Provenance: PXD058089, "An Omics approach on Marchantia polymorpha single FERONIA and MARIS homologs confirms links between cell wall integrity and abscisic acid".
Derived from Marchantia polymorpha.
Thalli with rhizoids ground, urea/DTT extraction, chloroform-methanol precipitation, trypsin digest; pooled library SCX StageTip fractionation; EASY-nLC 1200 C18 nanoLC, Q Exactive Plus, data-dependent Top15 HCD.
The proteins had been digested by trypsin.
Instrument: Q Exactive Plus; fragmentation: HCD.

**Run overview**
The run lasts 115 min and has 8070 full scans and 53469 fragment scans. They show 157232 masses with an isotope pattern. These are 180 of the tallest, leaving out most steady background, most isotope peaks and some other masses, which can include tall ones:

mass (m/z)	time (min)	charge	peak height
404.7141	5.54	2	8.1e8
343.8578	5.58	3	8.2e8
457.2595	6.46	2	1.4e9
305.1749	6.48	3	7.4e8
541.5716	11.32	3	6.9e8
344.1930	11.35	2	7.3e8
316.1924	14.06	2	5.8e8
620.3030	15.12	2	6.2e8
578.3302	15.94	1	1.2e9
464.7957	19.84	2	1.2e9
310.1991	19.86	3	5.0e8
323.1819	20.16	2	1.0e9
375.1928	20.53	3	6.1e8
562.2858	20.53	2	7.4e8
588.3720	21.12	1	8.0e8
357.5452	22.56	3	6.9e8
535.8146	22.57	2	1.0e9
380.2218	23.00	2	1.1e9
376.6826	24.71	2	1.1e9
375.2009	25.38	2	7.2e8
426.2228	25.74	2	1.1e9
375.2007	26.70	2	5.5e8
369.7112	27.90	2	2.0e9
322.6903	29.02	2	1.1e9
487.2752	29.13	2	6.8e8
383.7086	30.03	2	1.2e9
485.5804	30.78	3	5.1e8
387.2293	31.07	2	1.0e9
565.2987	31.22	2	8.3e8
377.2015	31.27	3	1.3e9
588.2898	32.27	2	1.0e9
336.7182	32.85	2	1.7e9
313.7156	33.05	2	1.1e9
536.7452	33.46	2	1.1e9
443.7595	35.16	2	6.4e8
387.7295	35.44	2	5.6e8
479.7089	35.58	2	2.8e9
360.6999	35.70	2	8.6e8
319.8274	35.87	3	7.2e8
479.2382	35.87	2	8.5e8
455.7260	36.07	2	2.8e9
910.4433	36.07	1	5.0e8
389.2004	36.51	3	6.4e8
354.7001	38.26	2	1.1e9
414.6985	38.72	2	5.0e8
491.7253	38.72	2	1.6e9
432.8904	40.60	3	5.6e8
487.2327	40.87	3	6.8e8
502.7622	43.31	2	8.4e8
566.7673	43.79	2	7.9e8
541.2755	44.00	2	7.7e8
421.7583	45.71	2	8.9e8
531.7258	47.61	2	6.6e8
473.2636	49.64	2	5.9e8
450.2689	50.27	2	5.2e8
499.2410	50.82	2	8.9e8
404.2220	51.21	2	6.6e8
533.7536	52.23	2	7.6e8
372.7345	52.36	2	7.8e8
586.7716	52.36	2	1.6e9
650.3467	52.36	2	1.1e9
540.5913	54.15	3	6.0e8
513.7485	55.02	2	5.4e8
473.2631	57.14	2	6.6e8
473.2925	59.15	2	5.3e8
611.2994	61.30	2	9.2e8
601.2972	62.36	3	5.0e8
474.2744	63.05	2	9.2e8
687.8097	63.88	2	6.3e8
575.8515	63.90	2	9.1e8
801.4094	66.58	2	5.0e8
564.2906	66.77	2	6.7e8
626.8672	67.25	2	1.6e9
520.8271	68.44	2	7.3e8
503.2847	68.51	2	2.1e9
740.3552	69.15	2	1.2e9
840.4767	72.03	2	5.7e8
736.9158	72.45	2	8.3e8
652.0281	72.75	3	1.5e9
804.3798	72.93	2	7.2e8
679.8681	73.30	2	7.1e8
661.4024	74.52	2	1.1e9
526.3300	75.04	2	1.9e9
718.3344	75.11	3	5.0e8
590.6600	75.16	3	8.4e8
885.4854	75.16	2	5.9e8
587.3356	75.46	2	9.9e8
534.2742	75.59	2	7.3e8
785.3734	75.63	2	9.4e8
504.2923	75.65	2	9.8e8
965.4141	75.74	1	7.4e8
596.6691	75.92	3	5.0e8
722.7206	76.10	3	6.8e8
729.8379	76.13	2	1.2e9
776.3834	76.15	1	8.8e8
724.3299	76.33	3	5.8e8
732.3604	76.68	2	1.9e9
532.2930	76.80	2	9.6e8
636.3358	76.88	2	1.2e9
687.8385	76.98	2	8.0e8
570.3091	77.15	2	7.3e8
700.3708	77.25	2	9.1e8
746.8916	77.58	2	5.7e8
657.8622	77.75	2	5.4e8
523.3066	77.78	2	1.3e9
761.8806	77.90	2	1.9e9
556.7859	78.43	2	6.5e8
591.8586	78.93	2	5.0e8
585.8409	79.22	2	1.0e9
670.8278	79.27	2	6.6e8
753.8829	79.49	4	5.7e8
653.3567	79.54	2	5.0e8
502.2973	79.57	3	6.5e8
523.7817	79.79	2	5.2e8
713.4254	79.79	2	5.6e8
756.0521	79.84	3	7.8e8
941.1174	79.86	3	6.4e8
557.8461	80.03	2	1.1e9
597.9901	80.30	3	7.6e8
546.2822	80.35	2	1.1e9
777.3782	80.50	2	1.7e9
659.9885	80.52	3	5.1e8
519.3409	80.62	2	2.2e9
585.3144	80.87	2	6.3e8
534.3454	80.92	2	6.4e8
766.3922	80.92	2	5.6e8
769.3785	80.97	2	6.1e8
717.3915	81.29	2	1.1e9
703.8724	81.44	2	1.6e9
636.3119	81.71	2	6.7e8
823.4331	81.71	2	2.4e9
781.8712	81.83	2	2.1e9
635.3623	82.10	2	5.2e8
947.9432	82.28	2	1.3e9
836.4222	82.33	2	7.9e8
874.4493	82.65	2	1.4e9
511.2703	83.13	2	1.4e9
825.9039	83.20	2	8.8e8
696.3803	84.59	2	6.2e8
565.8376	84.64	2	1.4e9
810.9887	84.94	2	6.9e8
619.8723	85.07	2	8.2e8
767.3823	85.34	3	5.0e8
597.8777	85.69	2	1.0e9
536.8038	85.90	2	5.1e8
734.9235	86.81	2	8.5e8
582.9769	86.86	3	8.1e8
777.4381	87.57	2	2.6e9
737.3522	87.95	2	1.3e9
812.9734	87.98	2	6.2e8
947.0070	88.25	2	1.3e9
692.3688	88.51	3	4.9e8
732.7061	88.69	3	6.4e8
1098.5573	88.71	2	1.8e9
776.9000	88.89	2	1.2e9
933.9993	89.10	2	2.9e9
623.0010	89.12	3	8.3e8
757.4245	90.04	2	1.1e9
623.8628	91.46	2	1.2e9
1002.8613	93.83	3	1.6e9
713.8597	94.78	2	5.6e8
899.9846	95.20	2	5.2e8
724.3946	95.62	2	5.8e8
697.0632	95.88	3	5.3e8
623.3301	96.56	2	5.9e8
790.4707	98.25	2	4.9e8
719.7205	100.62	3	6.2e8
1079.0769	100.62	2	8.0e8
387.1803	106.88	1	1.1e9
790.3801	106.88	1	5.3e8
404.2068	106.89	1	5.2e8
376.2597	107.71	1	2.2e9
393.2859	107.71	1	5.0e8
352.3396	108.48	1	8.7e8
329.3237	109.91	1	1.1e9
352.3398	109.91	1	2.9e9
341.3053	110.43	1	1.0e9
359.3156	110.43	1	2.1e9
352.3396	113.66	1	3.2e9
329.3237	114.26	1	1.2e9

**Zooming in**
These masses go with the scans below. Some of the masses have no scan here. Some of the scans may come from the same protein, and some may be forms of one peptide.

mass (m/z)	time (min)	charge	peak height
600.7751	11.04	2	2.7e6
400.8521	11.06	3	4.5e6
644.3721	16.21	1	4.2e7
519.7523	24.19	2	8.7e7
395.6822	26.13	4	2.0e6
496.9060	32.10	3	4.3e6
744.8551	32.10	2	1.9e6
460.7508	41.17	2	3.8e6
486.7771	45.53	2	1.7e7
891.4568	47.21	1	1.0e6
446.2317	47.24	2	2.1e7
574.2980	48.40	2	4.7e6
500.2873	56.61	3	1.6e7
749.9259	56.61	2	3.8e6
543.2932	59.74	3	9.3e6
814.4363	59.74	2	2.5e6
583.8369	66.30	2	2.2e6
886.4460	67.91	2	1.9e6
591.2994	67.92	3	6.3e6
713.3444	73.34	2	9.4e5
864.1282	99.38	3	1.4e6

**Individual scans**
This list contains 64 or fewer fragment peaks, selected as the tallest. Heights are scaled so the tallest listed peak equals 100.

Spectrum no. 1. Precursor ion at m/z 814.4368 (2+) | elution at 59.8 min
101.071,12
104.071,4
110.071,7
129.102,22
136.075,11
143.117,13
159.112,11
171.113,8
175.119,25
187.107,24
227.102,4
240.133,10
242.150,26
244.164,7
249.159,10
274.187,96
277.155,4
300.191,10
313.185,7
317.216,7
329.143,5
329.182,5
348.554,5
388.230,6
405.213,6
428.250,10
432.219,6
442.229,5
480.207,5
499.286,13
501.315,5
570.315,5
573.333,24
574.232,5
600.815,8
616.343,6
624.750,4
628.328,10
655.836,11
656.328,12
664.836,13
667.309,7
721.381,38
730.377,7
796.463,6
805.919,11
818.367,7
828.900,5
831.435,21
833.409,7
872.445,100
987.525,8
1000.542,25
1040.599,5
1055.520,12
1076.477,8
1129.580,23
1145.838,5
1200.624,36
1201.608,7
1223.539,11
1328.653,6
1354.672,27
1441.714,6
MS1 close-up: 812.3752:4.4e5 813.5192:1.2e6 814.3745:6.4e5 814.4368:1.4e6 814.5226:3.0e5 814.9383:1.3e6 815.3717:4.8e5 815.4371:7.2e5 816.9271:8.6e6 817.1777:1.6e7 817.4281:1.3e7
Leading candidate: SVLQAEKPSDLADVR
Certainty: very strong
Source protein: Protein transport protein SEC23 (AXG93_3719s1380, A0A176VM71)
Annotation: 175.12 = y(1), 274.19 = y(2), 573.33 = y(5), 872.45 = y(8), 1000.54 = y(9), 1129.58 = y(10), 1200.62 = y(11), 600.82 = y(11)++, 664.84 = y(12)++, 721.38 = y(13)++, 187.11 = b(2), 300.19 = b(3), 428.25 = b(4), 499.29 = b(5), 628.33 = b(6), 1354.67 = b(13), 655.84 = y(12)-H2O++, 656.33 = y(12)-NH3++, 159.11 = a(2), 805.92 = precursor-NH3++, 242.15 = internal LQ, 313.19 = internal LQA, 329.14 = internal QAE, 329.18 = internal AEK, 442.23 = internal LQAE, 101.07 = immonium Q

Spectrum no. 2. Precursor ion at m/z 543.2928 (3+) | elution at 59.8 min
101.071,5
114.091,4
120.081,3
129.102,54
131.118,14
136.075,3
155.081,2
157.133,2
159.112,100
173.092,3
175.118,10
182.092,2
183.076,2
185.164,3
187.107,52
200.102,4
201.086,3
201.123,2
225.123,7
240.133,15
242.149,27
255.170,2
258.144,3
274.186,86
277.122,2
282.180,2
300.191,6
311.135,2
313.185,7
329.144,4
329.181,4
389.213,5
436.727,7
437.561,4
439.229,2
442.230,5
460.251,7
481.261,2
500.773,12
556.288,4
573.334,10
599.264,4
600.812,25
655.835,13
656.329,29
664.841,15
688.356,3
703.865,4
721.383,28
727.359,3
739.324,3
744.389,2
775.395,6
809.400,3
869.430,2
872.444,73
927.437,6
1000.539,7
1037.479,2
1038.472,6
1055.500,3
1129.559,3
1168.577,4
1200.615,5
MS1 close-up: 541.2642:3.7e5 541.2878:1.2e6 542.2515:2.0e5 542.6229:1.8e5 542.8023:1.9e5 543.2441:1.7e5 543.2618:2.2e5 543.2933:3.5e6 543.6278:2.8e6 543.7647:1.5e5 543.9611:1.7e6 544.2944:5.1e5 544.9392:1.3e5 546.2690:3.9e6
Same neutral mass as scan 1, in a different charge state and at about the same time. Shared peaks include scan 1's y(2), y(5), y(8), y(9), y(11), y(11)++, y(12)++ and y(13)++.
Leading candidate: SVLQAEKPSDLADVR
Certainty: very strong
Source protein: Protein transport protein SEC23 (AXG93_3719s1380, A0A176VM71)
Annotation: 175.12 = y(1), 274.19 = y(2), 389.21 = y(3), 460.25 = y(4), 573.33 = y(5), 688.36 = y(6), 775.40 = y(7), 872.44 = y(8), 436.73 = y(8)++, 1000.54 = y(9), 500.77 = y(9)++, 1200.62 = y(11), 600.81 = y(11)++, 664.84 = y(12)++, 721.38 = y(13)++, 481.26 = y(13)+++, 187.11 = b(2), 300.19 = b(3), 556.29 = y(10)-H2O++, 655.84 = y(12)-H2O++, 656.33 = y(12)-NH3++, 282.18 = b(3)-H2O, 159.11 = a(2), 173.09 = internal AE-CO, 183.08 = internal AE-H2O, 200.10 = internal QA, 201.09 = internal AE, 240.13 = internal EK-H2O, 242.15 = internal LQ, 258.14 = internal EK, 311.14 = internal QAE-H2O, 313.19 = internal LQA, 329.14 = internal QAE, 329.18 = internal AEK, 442.23 = internal LQAE, 599.26 = internal PSDLAD, 101.07 = immonium Q

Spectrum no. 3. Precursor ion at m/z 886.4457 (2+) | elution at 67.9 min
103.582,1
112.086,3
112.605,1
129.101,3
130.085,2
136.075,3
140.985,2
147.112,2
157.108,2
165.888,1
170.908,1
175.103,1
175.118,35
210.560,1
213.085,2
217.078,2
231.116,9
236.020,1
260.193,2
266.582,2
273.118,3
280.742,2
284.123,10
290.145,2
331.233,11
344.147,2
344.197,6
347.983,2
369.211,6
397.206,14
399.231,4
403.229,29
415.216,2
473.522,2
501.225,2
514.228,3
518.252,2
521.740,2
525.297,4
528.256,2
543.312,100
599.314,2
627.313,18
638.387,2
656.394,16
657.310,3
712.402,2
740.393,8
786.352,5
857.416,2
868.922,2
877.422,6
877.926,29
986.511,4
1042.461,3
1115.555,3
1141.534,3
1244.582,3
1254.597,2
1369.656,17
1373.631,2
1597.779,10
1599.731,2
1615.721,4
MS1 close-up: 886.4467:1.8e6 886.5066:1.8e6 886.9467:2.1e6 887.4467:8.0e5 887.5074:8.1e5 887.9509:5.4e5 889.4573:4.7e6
Leading candidate: RLEEEEQQVLDLDR
Certainty: very strong
Source protein: C3H1-type domain-containing protein (AXG93_3943s1020, A0A176WE42)
Annotation: 175.12 = y(1), 290.15 = y(2), 403.23 = y(3), 518.25 = y(4), 986.51 = y(8), 1115.56 = y(9), 1244.58 = y(10), 1373.63 = y(11), 399.23 = b(3), 657.31 = b(5), 786.35 = b(6), 1042.46 = b(8), 521.74 = b(8)++, 1141.53 = b(9), 1254.60 = b(10), 1369.66 = b(11), 1597.78 = b(13), 157.11 = y(1)-H2O, 273.12 = y(2)-NH3, 501.23 = y(4)-NH3, 712.40 = y(6)-H2O, 877.42 = precursor-H2O++, 877.93 = precursor-NH3++, 112.09 = immonium R-NH3

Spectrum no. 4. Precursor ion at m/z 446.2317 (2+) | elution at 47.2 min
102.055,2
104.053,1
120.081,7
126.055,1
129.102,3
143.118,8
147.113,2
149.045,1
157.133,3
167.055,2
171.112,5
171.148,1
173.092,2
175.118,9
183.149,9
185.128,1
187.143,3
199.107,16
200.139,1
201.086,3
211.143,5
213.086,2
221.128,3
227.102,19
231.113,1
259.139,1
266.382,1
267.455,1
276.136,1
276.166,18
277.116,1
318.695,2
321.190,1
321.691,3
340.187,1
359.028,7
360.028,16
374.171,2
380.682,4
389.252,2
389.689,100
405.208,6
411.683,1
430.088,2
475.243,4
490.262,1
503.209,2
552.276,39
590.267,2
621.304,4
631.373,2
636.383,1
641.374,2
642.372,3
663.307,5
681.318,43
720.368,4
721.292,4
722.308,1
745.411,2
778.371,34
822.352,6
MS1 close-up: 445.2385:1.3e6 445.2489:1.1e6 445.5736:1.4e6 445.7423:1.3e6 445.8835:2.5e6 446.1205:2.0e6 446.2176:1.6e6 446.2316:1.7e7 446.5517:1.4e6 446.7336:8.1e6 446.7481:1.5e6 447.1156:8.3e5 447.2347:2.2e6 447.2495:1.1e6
Leading candidate: LPEFETR
Certainty: very strong
Source protein: Thylakoid membrane protein slr0575 (AXG93_154s1510, A0A176VJD3)
Annotation: 175.12 = y(1), 276.17 = y(2), 405.21 = y(3), 552.28 = y(4), 681.32 = y(5), 778.37 = y(6), 389.69 = y(6)++, 211.14 = b(2), 340.19 = b(3), 259.14 = y(2)-NH3, 663.31 = y(5)-H2O, 380.68 = y(6)-H2O++, 183.15 = a(2), 199.11 = internal PE-CO, 227.10 = internal PE, 277.12 = internal EF, 374.17 = internal PEF, 503.21 = internal PEFE, 102.06 = immonium E, 120.08 = immonium F

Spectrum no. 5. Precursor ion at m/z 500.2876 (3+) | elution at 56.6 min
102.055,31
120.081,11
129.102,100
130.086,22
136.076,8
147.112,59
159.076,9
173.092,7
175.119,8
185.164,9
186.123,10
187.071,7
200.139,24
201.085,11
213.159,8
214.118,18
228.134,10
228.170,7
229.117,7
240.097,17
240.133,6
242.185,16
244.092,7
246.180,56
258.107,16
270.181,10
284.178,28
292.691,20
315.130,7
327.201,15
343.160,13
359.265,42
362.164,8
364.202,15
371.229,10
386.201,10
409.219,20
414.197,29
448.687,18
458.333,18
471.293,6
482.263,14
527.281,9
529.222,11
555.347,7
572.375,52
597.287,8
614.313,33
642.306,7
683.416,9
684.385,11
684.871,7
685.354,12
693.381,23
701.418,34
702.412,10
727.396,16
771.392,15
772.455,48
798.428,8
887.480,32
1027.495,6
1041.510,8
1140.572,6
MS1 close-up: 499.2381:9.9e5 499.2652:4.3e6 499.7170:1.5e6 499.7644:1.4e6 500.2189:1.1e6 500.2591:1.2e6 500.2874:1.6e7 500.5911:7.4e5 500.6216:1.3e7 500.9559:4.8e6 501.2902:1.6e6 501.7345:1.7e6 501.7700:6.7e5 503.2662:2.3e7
Leading candidate: IKEQLDAENVIVK
Certainty: very strong
Source protein: BolA-like protein (AXG93_4316s1400, A0A176VSC0)
Annotation: 147.11 = y(1), 246.18 = y(2), 359.27 = y(3), 458.33 = y(4), 572.38 = y(5), 701.42 = y(6), 772.46 = y(7), 887.48 = y(8), 693.38 = y(12)++, 242.19 = b(2), 371.23 = b(3), 727.40 = b(6), 364.20 = b(6)++, 798.43 = b(7), 1041.51 = b(9), 129.10 = y(1)-H2O, 130.09 = y(1)-NH3, 228.17 = y(2)-H2O, 555.35 = y(5)-NH3, 684.39 = y(6)-NH3, 684.87 = y(12)-NH3++, 482.26 = b(4)-NH3, 159.08 = internal DA-CO, 173.09 = internal AE-CO, 185.16 = internal VI-CO, 186.12 = internal NV-CO, 187.07 = internal DA, 201.09 = internal AE, 213.16 = internal VI, 214.12 = internal NV, 229.12 = internal LD, 240.10 = internal EQ-H2O, 244.09 = internal EN, 258.11 = internal EQ, 315.13 = internal AEN, 327.20 = internal NVI, 343.16 = internal ENV, 386.20 = internal KEQ, 414.20 = internal AENV, 102.06 = immonium E

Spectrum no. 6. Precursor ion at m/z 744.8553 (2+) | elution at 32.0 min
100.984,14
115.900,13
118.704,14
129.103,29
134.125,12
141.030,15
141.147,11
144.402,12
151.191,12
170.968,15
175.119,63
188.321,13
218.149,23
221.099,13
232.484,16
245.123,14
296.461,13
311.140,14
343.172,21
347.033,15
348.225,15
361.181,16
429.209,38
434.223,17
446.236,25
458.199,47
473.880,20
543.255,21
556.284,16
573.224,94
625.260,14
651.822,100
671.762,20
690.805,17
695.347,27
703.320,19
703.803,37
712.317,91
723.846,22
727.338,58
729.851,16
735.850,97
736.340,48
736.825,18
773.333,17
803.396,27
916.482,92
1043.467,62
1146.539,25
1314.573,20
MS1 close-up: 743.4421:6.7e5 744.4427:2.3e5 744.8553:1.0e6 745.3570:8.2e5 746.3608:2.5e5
Leading candidate: GERDDLSGVNPSSR
Certainty: very strong
Source protein: C3H1-type domain-containing protein (AXG93_3943s1020, A0A176WE42)
Annotation: 175.12 = y(1), 446.24 = y(4), 803.40 = y(8), 916.48 = y(9), 1146.54 = y(11), 651.82 = y(12)++, 343.17 = b(3), 458.20 = b(4), 573.22 = b(5), 773.33 = b(7), 1043.47 = b(10), 1314.57 = b(13), 245.12 = y(2)-NH3, 429.21 = y(4)-NH3, 543.26 = y(5)-NH3, 735.85 = precursor-H2O++, 736.34 = precursor-NH3++

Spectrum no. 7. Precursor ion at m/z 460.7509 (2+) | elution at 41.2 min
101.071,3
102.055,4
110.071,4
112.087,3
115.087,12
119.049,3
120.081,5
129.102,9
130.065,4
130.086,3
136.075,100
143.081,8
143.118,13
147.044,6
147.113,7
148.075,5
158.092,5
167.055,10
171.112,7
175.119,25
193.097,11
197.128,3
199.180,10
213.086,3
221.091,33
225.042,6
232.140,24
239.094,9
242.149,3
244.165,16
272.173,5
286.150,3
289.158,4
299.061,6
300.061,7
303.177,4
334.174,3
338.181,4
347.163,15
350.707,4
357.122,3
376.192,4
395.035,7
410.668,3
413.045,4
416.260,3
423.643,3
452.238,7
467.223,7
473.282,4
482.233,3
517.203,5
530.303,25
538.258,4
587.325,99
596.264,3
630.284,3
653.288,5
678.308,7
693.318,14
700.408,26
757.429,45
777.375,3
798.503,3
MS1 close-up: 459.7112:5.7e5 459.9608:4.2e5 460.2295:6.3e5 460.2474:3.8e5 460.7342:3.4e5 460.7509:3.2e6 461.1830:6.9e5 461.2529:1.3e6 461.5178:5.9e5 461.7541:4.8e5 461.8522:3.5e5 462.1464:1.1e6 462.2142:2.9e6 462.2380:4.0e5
Leading candidate: YGLGGGIQR
Certainty: very strong
Source protein: Thylakoid membrane protein slr0575 (AXG93_154s1510, A0A176VJD3)
Annotation: 175.12 = y(1), 303.18 = y(2), 416.26 = y(3), 473.28 = y(4), 530.30 = y(5), 587.33 = y(6), 700.41 = y(7), 350.71 = y(7)++, 757.43 = y(8), 221.09 = b(2), 334.17 = b(3), 158.09 = y(1)-NH3, 286.15 = y(2)-NH3, 193.10 = a(2), 452.24 = precursor-NH3++, 143.12 = internal GL-CO, 171.11 = internal GL, 242.15 = internal IQ, 101.07 = immonium Q, 112.09 = immonium R-NH3, 136.08 = immonium Y

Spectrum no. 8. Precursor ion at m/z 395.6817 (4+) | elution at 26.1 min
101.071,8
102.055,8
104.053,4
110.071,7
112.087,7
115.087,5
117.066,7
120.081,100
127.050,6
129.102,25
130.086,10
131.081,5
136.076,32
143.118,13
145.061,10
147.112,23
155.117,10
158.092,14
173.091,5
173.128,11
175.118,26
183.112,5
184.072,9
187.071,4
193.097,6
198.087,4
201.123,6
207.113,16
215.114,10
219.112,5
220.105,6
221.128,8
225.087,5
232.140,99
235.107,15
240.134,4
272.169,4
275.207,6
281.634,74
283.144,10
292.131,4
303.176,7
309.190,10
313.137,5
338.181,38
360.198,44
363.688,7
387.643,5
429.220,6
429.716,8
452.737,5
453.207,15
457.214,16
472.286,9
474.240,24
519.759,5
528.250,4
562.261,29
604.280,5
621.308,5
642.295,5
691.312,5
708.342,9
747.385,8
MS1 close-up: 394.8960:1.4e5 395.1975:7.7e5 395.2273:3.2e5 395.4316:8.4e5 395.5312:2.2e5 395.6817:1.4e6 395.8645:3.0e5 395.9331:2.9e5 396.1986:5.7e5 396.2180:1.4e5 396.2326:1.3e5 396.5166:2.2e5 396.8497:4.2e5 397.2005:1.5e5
Leading candidate: unassigned

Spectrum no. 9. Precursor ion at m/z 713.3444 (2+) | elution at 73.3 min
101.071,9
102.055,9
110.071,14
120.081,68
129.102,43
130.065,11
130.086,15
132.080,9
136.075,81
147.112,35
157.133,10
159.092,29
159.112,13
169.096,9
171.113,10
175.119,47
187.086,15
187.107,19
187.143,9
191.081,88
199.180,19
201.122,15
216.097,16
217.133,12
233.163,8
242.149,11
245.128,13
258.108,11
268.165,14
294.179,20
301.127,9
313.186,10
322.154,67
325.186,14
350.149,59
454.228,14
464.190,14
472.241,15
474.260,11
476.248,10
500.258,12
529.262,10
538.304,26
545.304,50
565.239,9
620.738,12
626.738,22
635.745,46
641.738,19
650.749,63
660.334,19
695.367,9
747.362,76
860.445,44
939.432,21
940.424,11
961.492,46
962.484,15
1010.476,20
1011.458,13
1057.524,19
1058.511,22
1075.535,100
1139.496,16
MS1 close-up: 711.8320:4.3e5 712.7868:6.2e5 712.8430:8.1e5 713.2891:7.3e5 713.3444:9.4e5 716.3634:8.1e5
Leading candidate: unknown

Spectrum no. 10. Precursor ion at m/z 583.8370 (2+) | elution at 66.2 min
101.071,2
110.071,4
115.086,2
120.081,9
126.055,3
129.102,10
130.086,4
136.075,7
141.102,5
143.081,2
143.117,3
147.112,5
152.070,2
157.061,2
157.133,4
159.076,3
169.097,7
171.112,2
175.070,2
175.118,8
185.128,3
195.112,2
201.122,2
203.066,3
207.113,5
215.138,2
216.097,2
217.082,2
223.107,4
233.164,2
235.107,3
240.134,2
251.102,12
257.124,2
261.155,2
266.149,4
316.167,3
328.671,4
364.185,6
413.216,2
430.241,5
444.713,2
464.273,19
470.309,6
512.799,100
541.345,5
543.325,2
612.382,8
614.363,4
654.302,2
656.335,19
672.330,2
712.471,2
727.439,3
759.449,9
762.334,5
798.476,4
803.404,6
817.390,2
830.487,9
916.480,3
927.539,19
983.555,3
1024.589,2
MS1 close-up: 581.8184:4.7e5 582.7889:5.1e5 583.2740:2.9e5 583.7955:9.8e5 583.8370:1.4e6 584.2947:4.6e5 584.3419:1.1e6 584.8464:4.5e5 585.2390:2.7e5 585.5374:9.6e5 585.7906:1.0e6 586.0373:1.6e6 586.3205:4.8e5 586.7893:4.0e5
Leading candidate: AAPPAFAAPVVR
Certainty: very strong
Source protein: Protein transport protein SEC23 (AXG93_3719s1380, A0A176VM71)
Annotation: 175.12 = y(1), 470.31 = y(4), 541.35 = y(5), 612.38 = y(6), 759.45 = y(7), 830.49 = y(8), 927.54 = y(9), 464.27 = y(9)++, 1024.59 = y(10), 512.80 = y(10)++, 143.08 = b(2), 240.13 = b(3), 115.09 = a(2), 141.10 = internal AP-CO, 169.10 = internal AP, 195.11 = internal PP, 266.15 = internal APP, 316.17 = internal PAF, 413.22 = internal PPAF, 120.08 = immonium F

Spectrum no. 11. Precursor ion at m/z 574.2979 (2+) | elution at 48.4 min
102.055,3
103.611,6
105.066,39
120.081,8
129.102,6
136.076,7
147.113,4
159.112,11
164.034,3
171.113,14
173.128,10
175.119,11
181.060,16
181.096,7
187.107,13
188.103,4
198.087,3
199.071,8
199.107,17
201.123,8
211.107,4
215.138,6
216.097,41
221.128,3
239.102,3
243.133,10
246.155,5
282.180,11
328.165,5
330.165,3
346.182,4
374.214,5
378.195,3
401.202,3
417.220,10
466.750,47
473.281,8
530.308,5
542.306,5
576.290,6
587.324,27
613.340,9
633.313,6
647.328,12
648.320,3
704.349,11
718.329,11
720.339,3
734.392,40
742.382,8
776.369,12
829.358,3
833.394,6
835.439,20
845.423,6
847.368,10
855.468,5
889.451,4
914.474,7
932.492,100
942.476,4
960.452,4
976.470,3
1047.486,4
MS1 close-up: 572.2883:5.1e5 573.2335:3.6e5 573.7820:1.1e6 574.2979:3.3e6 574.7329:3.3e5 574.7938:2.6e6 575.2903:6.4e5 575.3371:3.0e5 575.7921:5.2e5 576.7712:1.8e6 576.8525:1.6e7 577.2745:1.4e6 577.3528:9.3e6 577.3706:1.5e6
Leading candidate: SQPTFGLANGR
Certainty: very strong
Source protein: Protein transport protein SEC23 (AXG93_3719s1380, A0A176VM71)
Annotation: 175.12 = y(1), 346.18 = y(3), 417.22 = y(4), 530.31 = y(5), 587.32 = y(6), 734.39 = y(7), 835.44 = y(8), 932.49 = y(9), 466.75 = y(9)++, 216.10 = b(2), 914.47 = y(9)-H2O, 198.09 = b(2)-H2O, 199.07 = b(2)-NH3, 188.10 = a(2), 171.11 = internal GL, 181.10 = internal PT-H2O, 199.11 = internal PT, 120.08 = immonium F

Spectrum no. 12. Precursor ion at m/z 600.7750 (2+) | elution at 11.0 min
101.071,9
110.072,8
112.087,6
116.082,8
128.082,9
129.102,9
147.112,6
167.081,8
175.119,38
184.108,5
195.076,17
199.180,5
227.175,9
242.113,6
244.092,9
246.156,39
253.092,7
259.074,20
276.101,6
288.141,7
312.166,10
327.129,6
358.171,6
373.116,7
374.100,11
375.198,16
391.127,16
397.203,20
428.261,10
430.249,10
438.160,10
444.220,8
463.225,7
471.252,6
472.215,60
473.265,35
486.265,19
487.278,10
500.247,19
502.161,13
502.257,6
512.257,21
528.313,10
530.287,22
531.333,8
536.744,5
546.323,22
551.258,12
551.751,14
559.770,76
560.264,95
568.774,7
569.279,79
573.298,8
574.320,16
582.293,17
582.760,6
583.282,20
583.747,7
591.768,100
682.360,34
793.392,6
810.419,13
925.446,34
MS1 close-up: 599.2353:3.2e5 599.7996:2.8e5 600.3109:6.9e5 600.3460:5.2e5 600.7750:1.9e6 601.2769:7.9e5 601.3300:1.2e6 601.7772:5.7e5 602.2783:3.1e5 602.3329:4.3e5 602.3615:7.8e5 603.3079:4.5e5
Leading candidate: QM[Oxidation]DQLGHEAR
Certainty: very strong
Source protein: Protein transport protein SEC23 (AXG93_3719s1380, A0A176VM71)
Annotation: 175.12 = y(1), 246.16 = y(2), 375.20 = y(3), 512.26 = y(4), 569.28 = y(5), 682.36 = y(6), 810.42 = y(7), 925.45 = y(8), 463.23 = y(8)++, 536.74 = y(9)++, 276.10 = b(2), 391.13 = b(3), 358.17 = y(3)-NH3, 793.39 = y(7)-NH3, 397.20 = y(7)-NH3++, 259.07 = b(2)-NH3, 327.13 = b(3)-CH4SO, 373.12 = b(3)-H2O, 374.10 = b(3)-NH3, 502.16 = b(4)-NH3, 101.07 = a(1), 568.77 = precursor-CH4SO++, 591.77 = precursor-H2O++, 244.09 = internal DQ, 110.07 = immonium H, 112.09 = immonium R-NH3

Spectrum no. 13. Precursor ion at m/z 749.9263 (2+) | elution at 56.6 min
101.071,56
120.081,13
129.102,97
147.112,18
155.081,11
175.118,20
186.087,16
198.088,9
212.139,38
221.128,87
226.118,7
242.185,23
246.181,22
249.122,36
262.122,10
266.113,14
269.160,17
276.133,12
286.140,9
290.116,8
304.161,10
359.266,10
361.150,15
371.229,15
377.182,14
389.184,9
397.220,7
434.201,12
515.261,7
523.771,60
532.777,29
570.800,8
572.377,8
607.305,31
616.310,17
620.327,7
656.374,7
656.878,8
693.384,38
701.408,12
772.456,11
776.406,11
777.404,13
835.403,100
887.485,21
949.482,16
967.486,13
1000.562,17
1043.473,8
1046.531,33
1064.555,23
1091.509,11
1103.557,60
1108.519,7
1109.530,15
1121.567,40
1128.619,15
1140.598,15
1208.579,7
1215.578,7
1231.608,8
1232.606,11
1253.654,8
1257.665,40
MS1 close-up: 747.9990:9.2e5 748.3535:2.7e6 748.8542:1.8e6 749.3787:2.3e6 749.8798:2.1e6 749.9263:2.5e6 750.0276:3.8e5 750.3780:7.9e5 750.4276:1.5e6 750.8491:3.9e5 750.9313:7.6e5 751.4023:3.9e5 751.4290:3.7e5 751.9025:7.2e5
Same neutral mass as scan 5, at another charge and at about the same time. Shared peaks include that scan's y(1), y(2), y(3), y(5), y(6), y(7), y(8) and y(12)++.
Leading candidate: IKEQLDAENVIVK
Certainty: very strong
Source protein: BolA-like protein (AXG93_4316s1400, A0A176VSC0)
Annotation: 147.11 = y(1), 246.18 = y(2), 359.27 = y(3), 572.38 = y(5), 701.41 = y(6), 772.46 = y(7), 887.49 = y(8), 1000.56 = y(9), 1128.62 = y(10), 1257.67 = y(11), 693.38 = y(12)++, 242.19 = b(2), 371.23 = b(3), 1140.60 = b(10), 570.80 = b(10)++, 1253.65 = b(11), 129.10 = y(1)-H2O, 620.33 = y(11)-H2O++, 101.07 = immonium Q

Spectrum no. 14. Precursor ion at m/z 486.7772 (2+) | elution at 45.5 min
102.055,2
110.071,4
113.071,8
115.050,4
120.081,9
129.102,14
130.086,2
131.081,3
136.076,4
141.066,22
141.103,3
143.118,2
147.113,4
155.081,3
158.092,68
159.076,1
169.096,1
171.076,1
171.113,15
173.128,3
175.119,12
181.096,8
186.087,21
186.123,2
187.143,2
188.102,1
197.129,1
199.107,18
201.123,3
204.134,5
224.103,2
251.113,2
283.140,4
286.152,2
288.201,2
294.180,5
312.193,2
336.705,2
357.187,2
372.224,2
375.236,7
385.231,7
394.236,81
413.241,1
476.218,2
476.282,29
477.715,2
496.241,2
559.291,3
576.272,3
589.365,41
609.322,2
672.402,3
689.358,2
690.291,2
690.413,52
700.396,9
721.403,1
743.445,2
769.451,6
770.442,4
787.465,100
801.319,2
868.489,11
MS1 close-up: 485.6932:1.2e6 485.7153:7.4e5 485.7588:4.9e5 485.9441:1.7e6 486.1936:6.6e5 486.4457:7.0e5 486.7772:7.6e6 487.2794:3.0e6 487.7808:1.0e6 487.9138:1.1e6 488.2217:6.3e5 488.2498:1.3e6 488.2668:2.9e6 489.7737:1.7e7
Leading candidate: NAPTLTSIR
Certainty: very strong
Source protein: Thylakoid membrane protein slr0575 (AXG93_154s1510, A0A176VJD3)
Annotation: 175.12 = y(1), 288.20 = y(2), 375.24 = y(3), 476.28 = y(4), 589.37 = y(5), 690.41 = y(6), 787.47 = y(7), 394.24 = y(7)++, 186.09 = b(2), 283.14 = b(3), 672.40 = y(6)-H2O, 336.71 = y(6)-H2O++, 769.45 = y(7)-H2O, 770.44 = y(7)-NH3, 385.23 = y(7)-H2O++, 158.09 = a(2), 141.10 = internal AP-CO, 169.10 = internal AP, 171.11 = internal PT-CO, 173.13 = internal SI-CO, 181.10 = internal PT-H2O, 199.11 = internal PT, 201.12 = internal SI, 294.18 = internal PTL-H2O, 312.19 = internal PTL, 413.24 = internal PTLT

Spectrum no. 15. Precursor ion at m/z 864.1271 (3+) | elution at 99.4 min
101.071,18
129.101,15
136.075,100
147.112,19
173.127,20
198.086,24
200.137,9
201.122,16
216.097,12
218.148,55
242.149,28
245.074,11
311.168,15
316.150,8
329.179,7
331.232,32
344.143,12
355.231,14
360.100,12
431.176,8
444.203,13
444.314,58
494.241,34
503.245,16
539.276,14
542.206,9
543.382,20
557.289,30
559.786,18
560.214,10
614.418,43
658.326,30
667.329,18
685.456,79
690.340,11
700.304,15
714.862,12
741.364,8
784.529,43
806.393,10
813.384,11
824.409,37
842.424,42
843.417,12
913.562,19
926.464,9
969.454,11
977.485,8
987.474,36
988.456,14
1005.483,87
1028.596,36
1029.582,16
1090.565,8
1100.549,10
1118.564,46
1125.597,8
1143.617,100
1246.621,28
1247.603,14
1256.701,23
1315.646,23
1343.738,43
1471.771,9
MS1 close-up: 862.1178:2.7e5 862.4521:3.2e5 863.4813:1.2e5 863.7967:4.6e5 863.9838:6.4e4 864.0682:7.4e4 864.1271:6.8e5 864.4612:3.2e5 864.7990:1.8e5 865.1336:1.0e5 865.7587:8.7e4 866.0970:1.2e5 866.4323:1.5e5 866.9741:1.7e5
Leading candidate: LPTTGSPSTYLQSLDDEVAAVLIAK at M+1
Certainty: strong
Source protein: Protein transport protein SEC23 (AXG93_3719s1380, A0A176VM71)
Annotation: 147.11 = y(1), 218.15 = y(2), 331.23 = y(3), 444.31 = y(4), 543.38 = y(5), 614.42 = y(6), 685.46 = y(7), 784.53 = y(8), 913.56 = y(9), 1028.60 = y(10), 1143.62 = y(11), 1256.70 = y(12), 1343.74 = y(13), 557.29 = b(6), 741.36 = b(8), 842.42 = b(9), 1005.48 = b(10), 1118.56 = b(11), 1246.62 = b(12), 129.10 = y(1)-H2O, 200.14 = y(2)-H2O, 201.12 = y(2)-NH3, 1125.60 = y(11)-H2O, 539.28 = b(6)-H2O, 824.41 = b(9)-H2O, 987.47 = b(10)-H2O, 1100.55 = b(11)-H2O, 1315.65 = b(13)-H2O, 977.49 = a(10), 1090.57 = a(11), 198.09 = internal QS-H2O, 216.10 = internal QS, 242.15 = internal LQ, 245.07 = internal DE, 311.17 = internal LQS-H2O, 316.15 = internal SLD, 329.18 = internal LQS, 344.14 = internal LDD, 355.23 = internal AAVL, 360.10 = internal DDE, 431.18 = internal SLDD, 444.20 = internal QSLD, 690.34 = internal PSTYLQ, 101.07 = immonium Q, 136.08 = immonium Y

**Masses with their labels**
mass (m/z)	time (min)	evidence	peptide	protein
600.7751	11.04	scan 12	QM[Oxidation]DQLGHEAR	Protein transport protein SEC23 (A0A176VM71)
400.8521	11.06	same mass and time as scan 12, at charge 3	QM[Oxidation]DQLGHEAR	Protein transport protein SEC23 (A0A176VM71)
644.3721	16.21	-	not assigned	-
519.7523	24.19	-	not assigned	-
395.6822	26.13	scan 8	not assigned	-
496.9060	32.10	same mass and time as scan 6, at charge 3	GERDDLSGVNPSSR	C3H1-type domain-containing protein (A0A176WE42)
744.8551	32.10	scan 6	GERDDLSGVNPSSR	C3H1-type domain-containing protein (A0A176WE42)
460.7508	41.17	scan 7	YGLGGGIQR	Thylakoid membrane protein slr0575 (A0A176VJD3)
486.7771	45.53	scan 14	NAPTLTSIR	Thylakoid membrane protein slr0575 (A0A176VJD3)
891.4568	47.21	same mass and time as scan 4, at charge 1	LPEFETR	Thylakoid membrane protein slr0575 (A0A176VJD3)
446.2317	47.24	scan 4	LPEFETR	Thylakoid membrane protein slr0575 (A0A176VJD3)
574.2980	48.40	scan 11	SQPTFGLANGR	Protein transport protein SEC23 (A0A176VM71)
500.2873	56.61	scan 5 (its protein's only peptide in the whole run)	IKEQLDAENVIVK	BolA-like protein (A0A176VSC0) (rests on one peptide)
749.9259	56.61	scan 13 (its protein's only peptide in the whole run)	IKEQLDAENVIVK	BolA-like protein (A0A176VSC0) (rests on one peptide)
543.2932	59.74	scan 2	SVLQAEKPSDLADVR	Protein transport protein SEC23 (A0A176VM71)
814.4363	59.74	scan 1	SVLQAEKPSDLADVR	Protein transport protein SEC23 (A0A176VM71)
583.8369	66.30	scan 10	AAPPAFAAPVVR	Protein transport protein SEC23 (A0A176VM71)
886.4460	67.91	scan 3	RLEEEEQQVLDLDR	C3H1-type domain-containing protein (A0A176WE42)
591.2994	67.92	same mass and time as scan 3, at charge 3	RLEEEEQQVLDLDR	C3H1-type domain-containing protein (A0A176WE42)
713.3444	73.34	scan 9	not assigned	-
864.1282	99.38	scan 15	LPTTGSPSTYLQSLDDEVAAVLIAK at M+1	Protein transport protein SEC23 (A0A176VM71)

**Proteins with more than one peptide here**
- Scans 1, 2, 10, 11, 12 and 15: 5 peptides of Protein transport protein SEC23 (AXG93_3719s1380, A0A176VM71). These scans cover residues 17-28, 106-116, 539-548, 693-717 and 719-733 of its 957 residues.
- Scans 3 and 6: 2 peptides of C3H1-type domain-containing protein (AXG93_3943s1020, A0A176WE42). These scans cover residues 663-676 and 800-813 of its 979 residues.
- Scans 4, 7 and 14: 3 peptides of Thylakoid membrane protein slr0575 (AXG93_154s1510, A0A176VJD3). These scans cover residues 184-192, 194-202 and 224-230 of its 276 residues.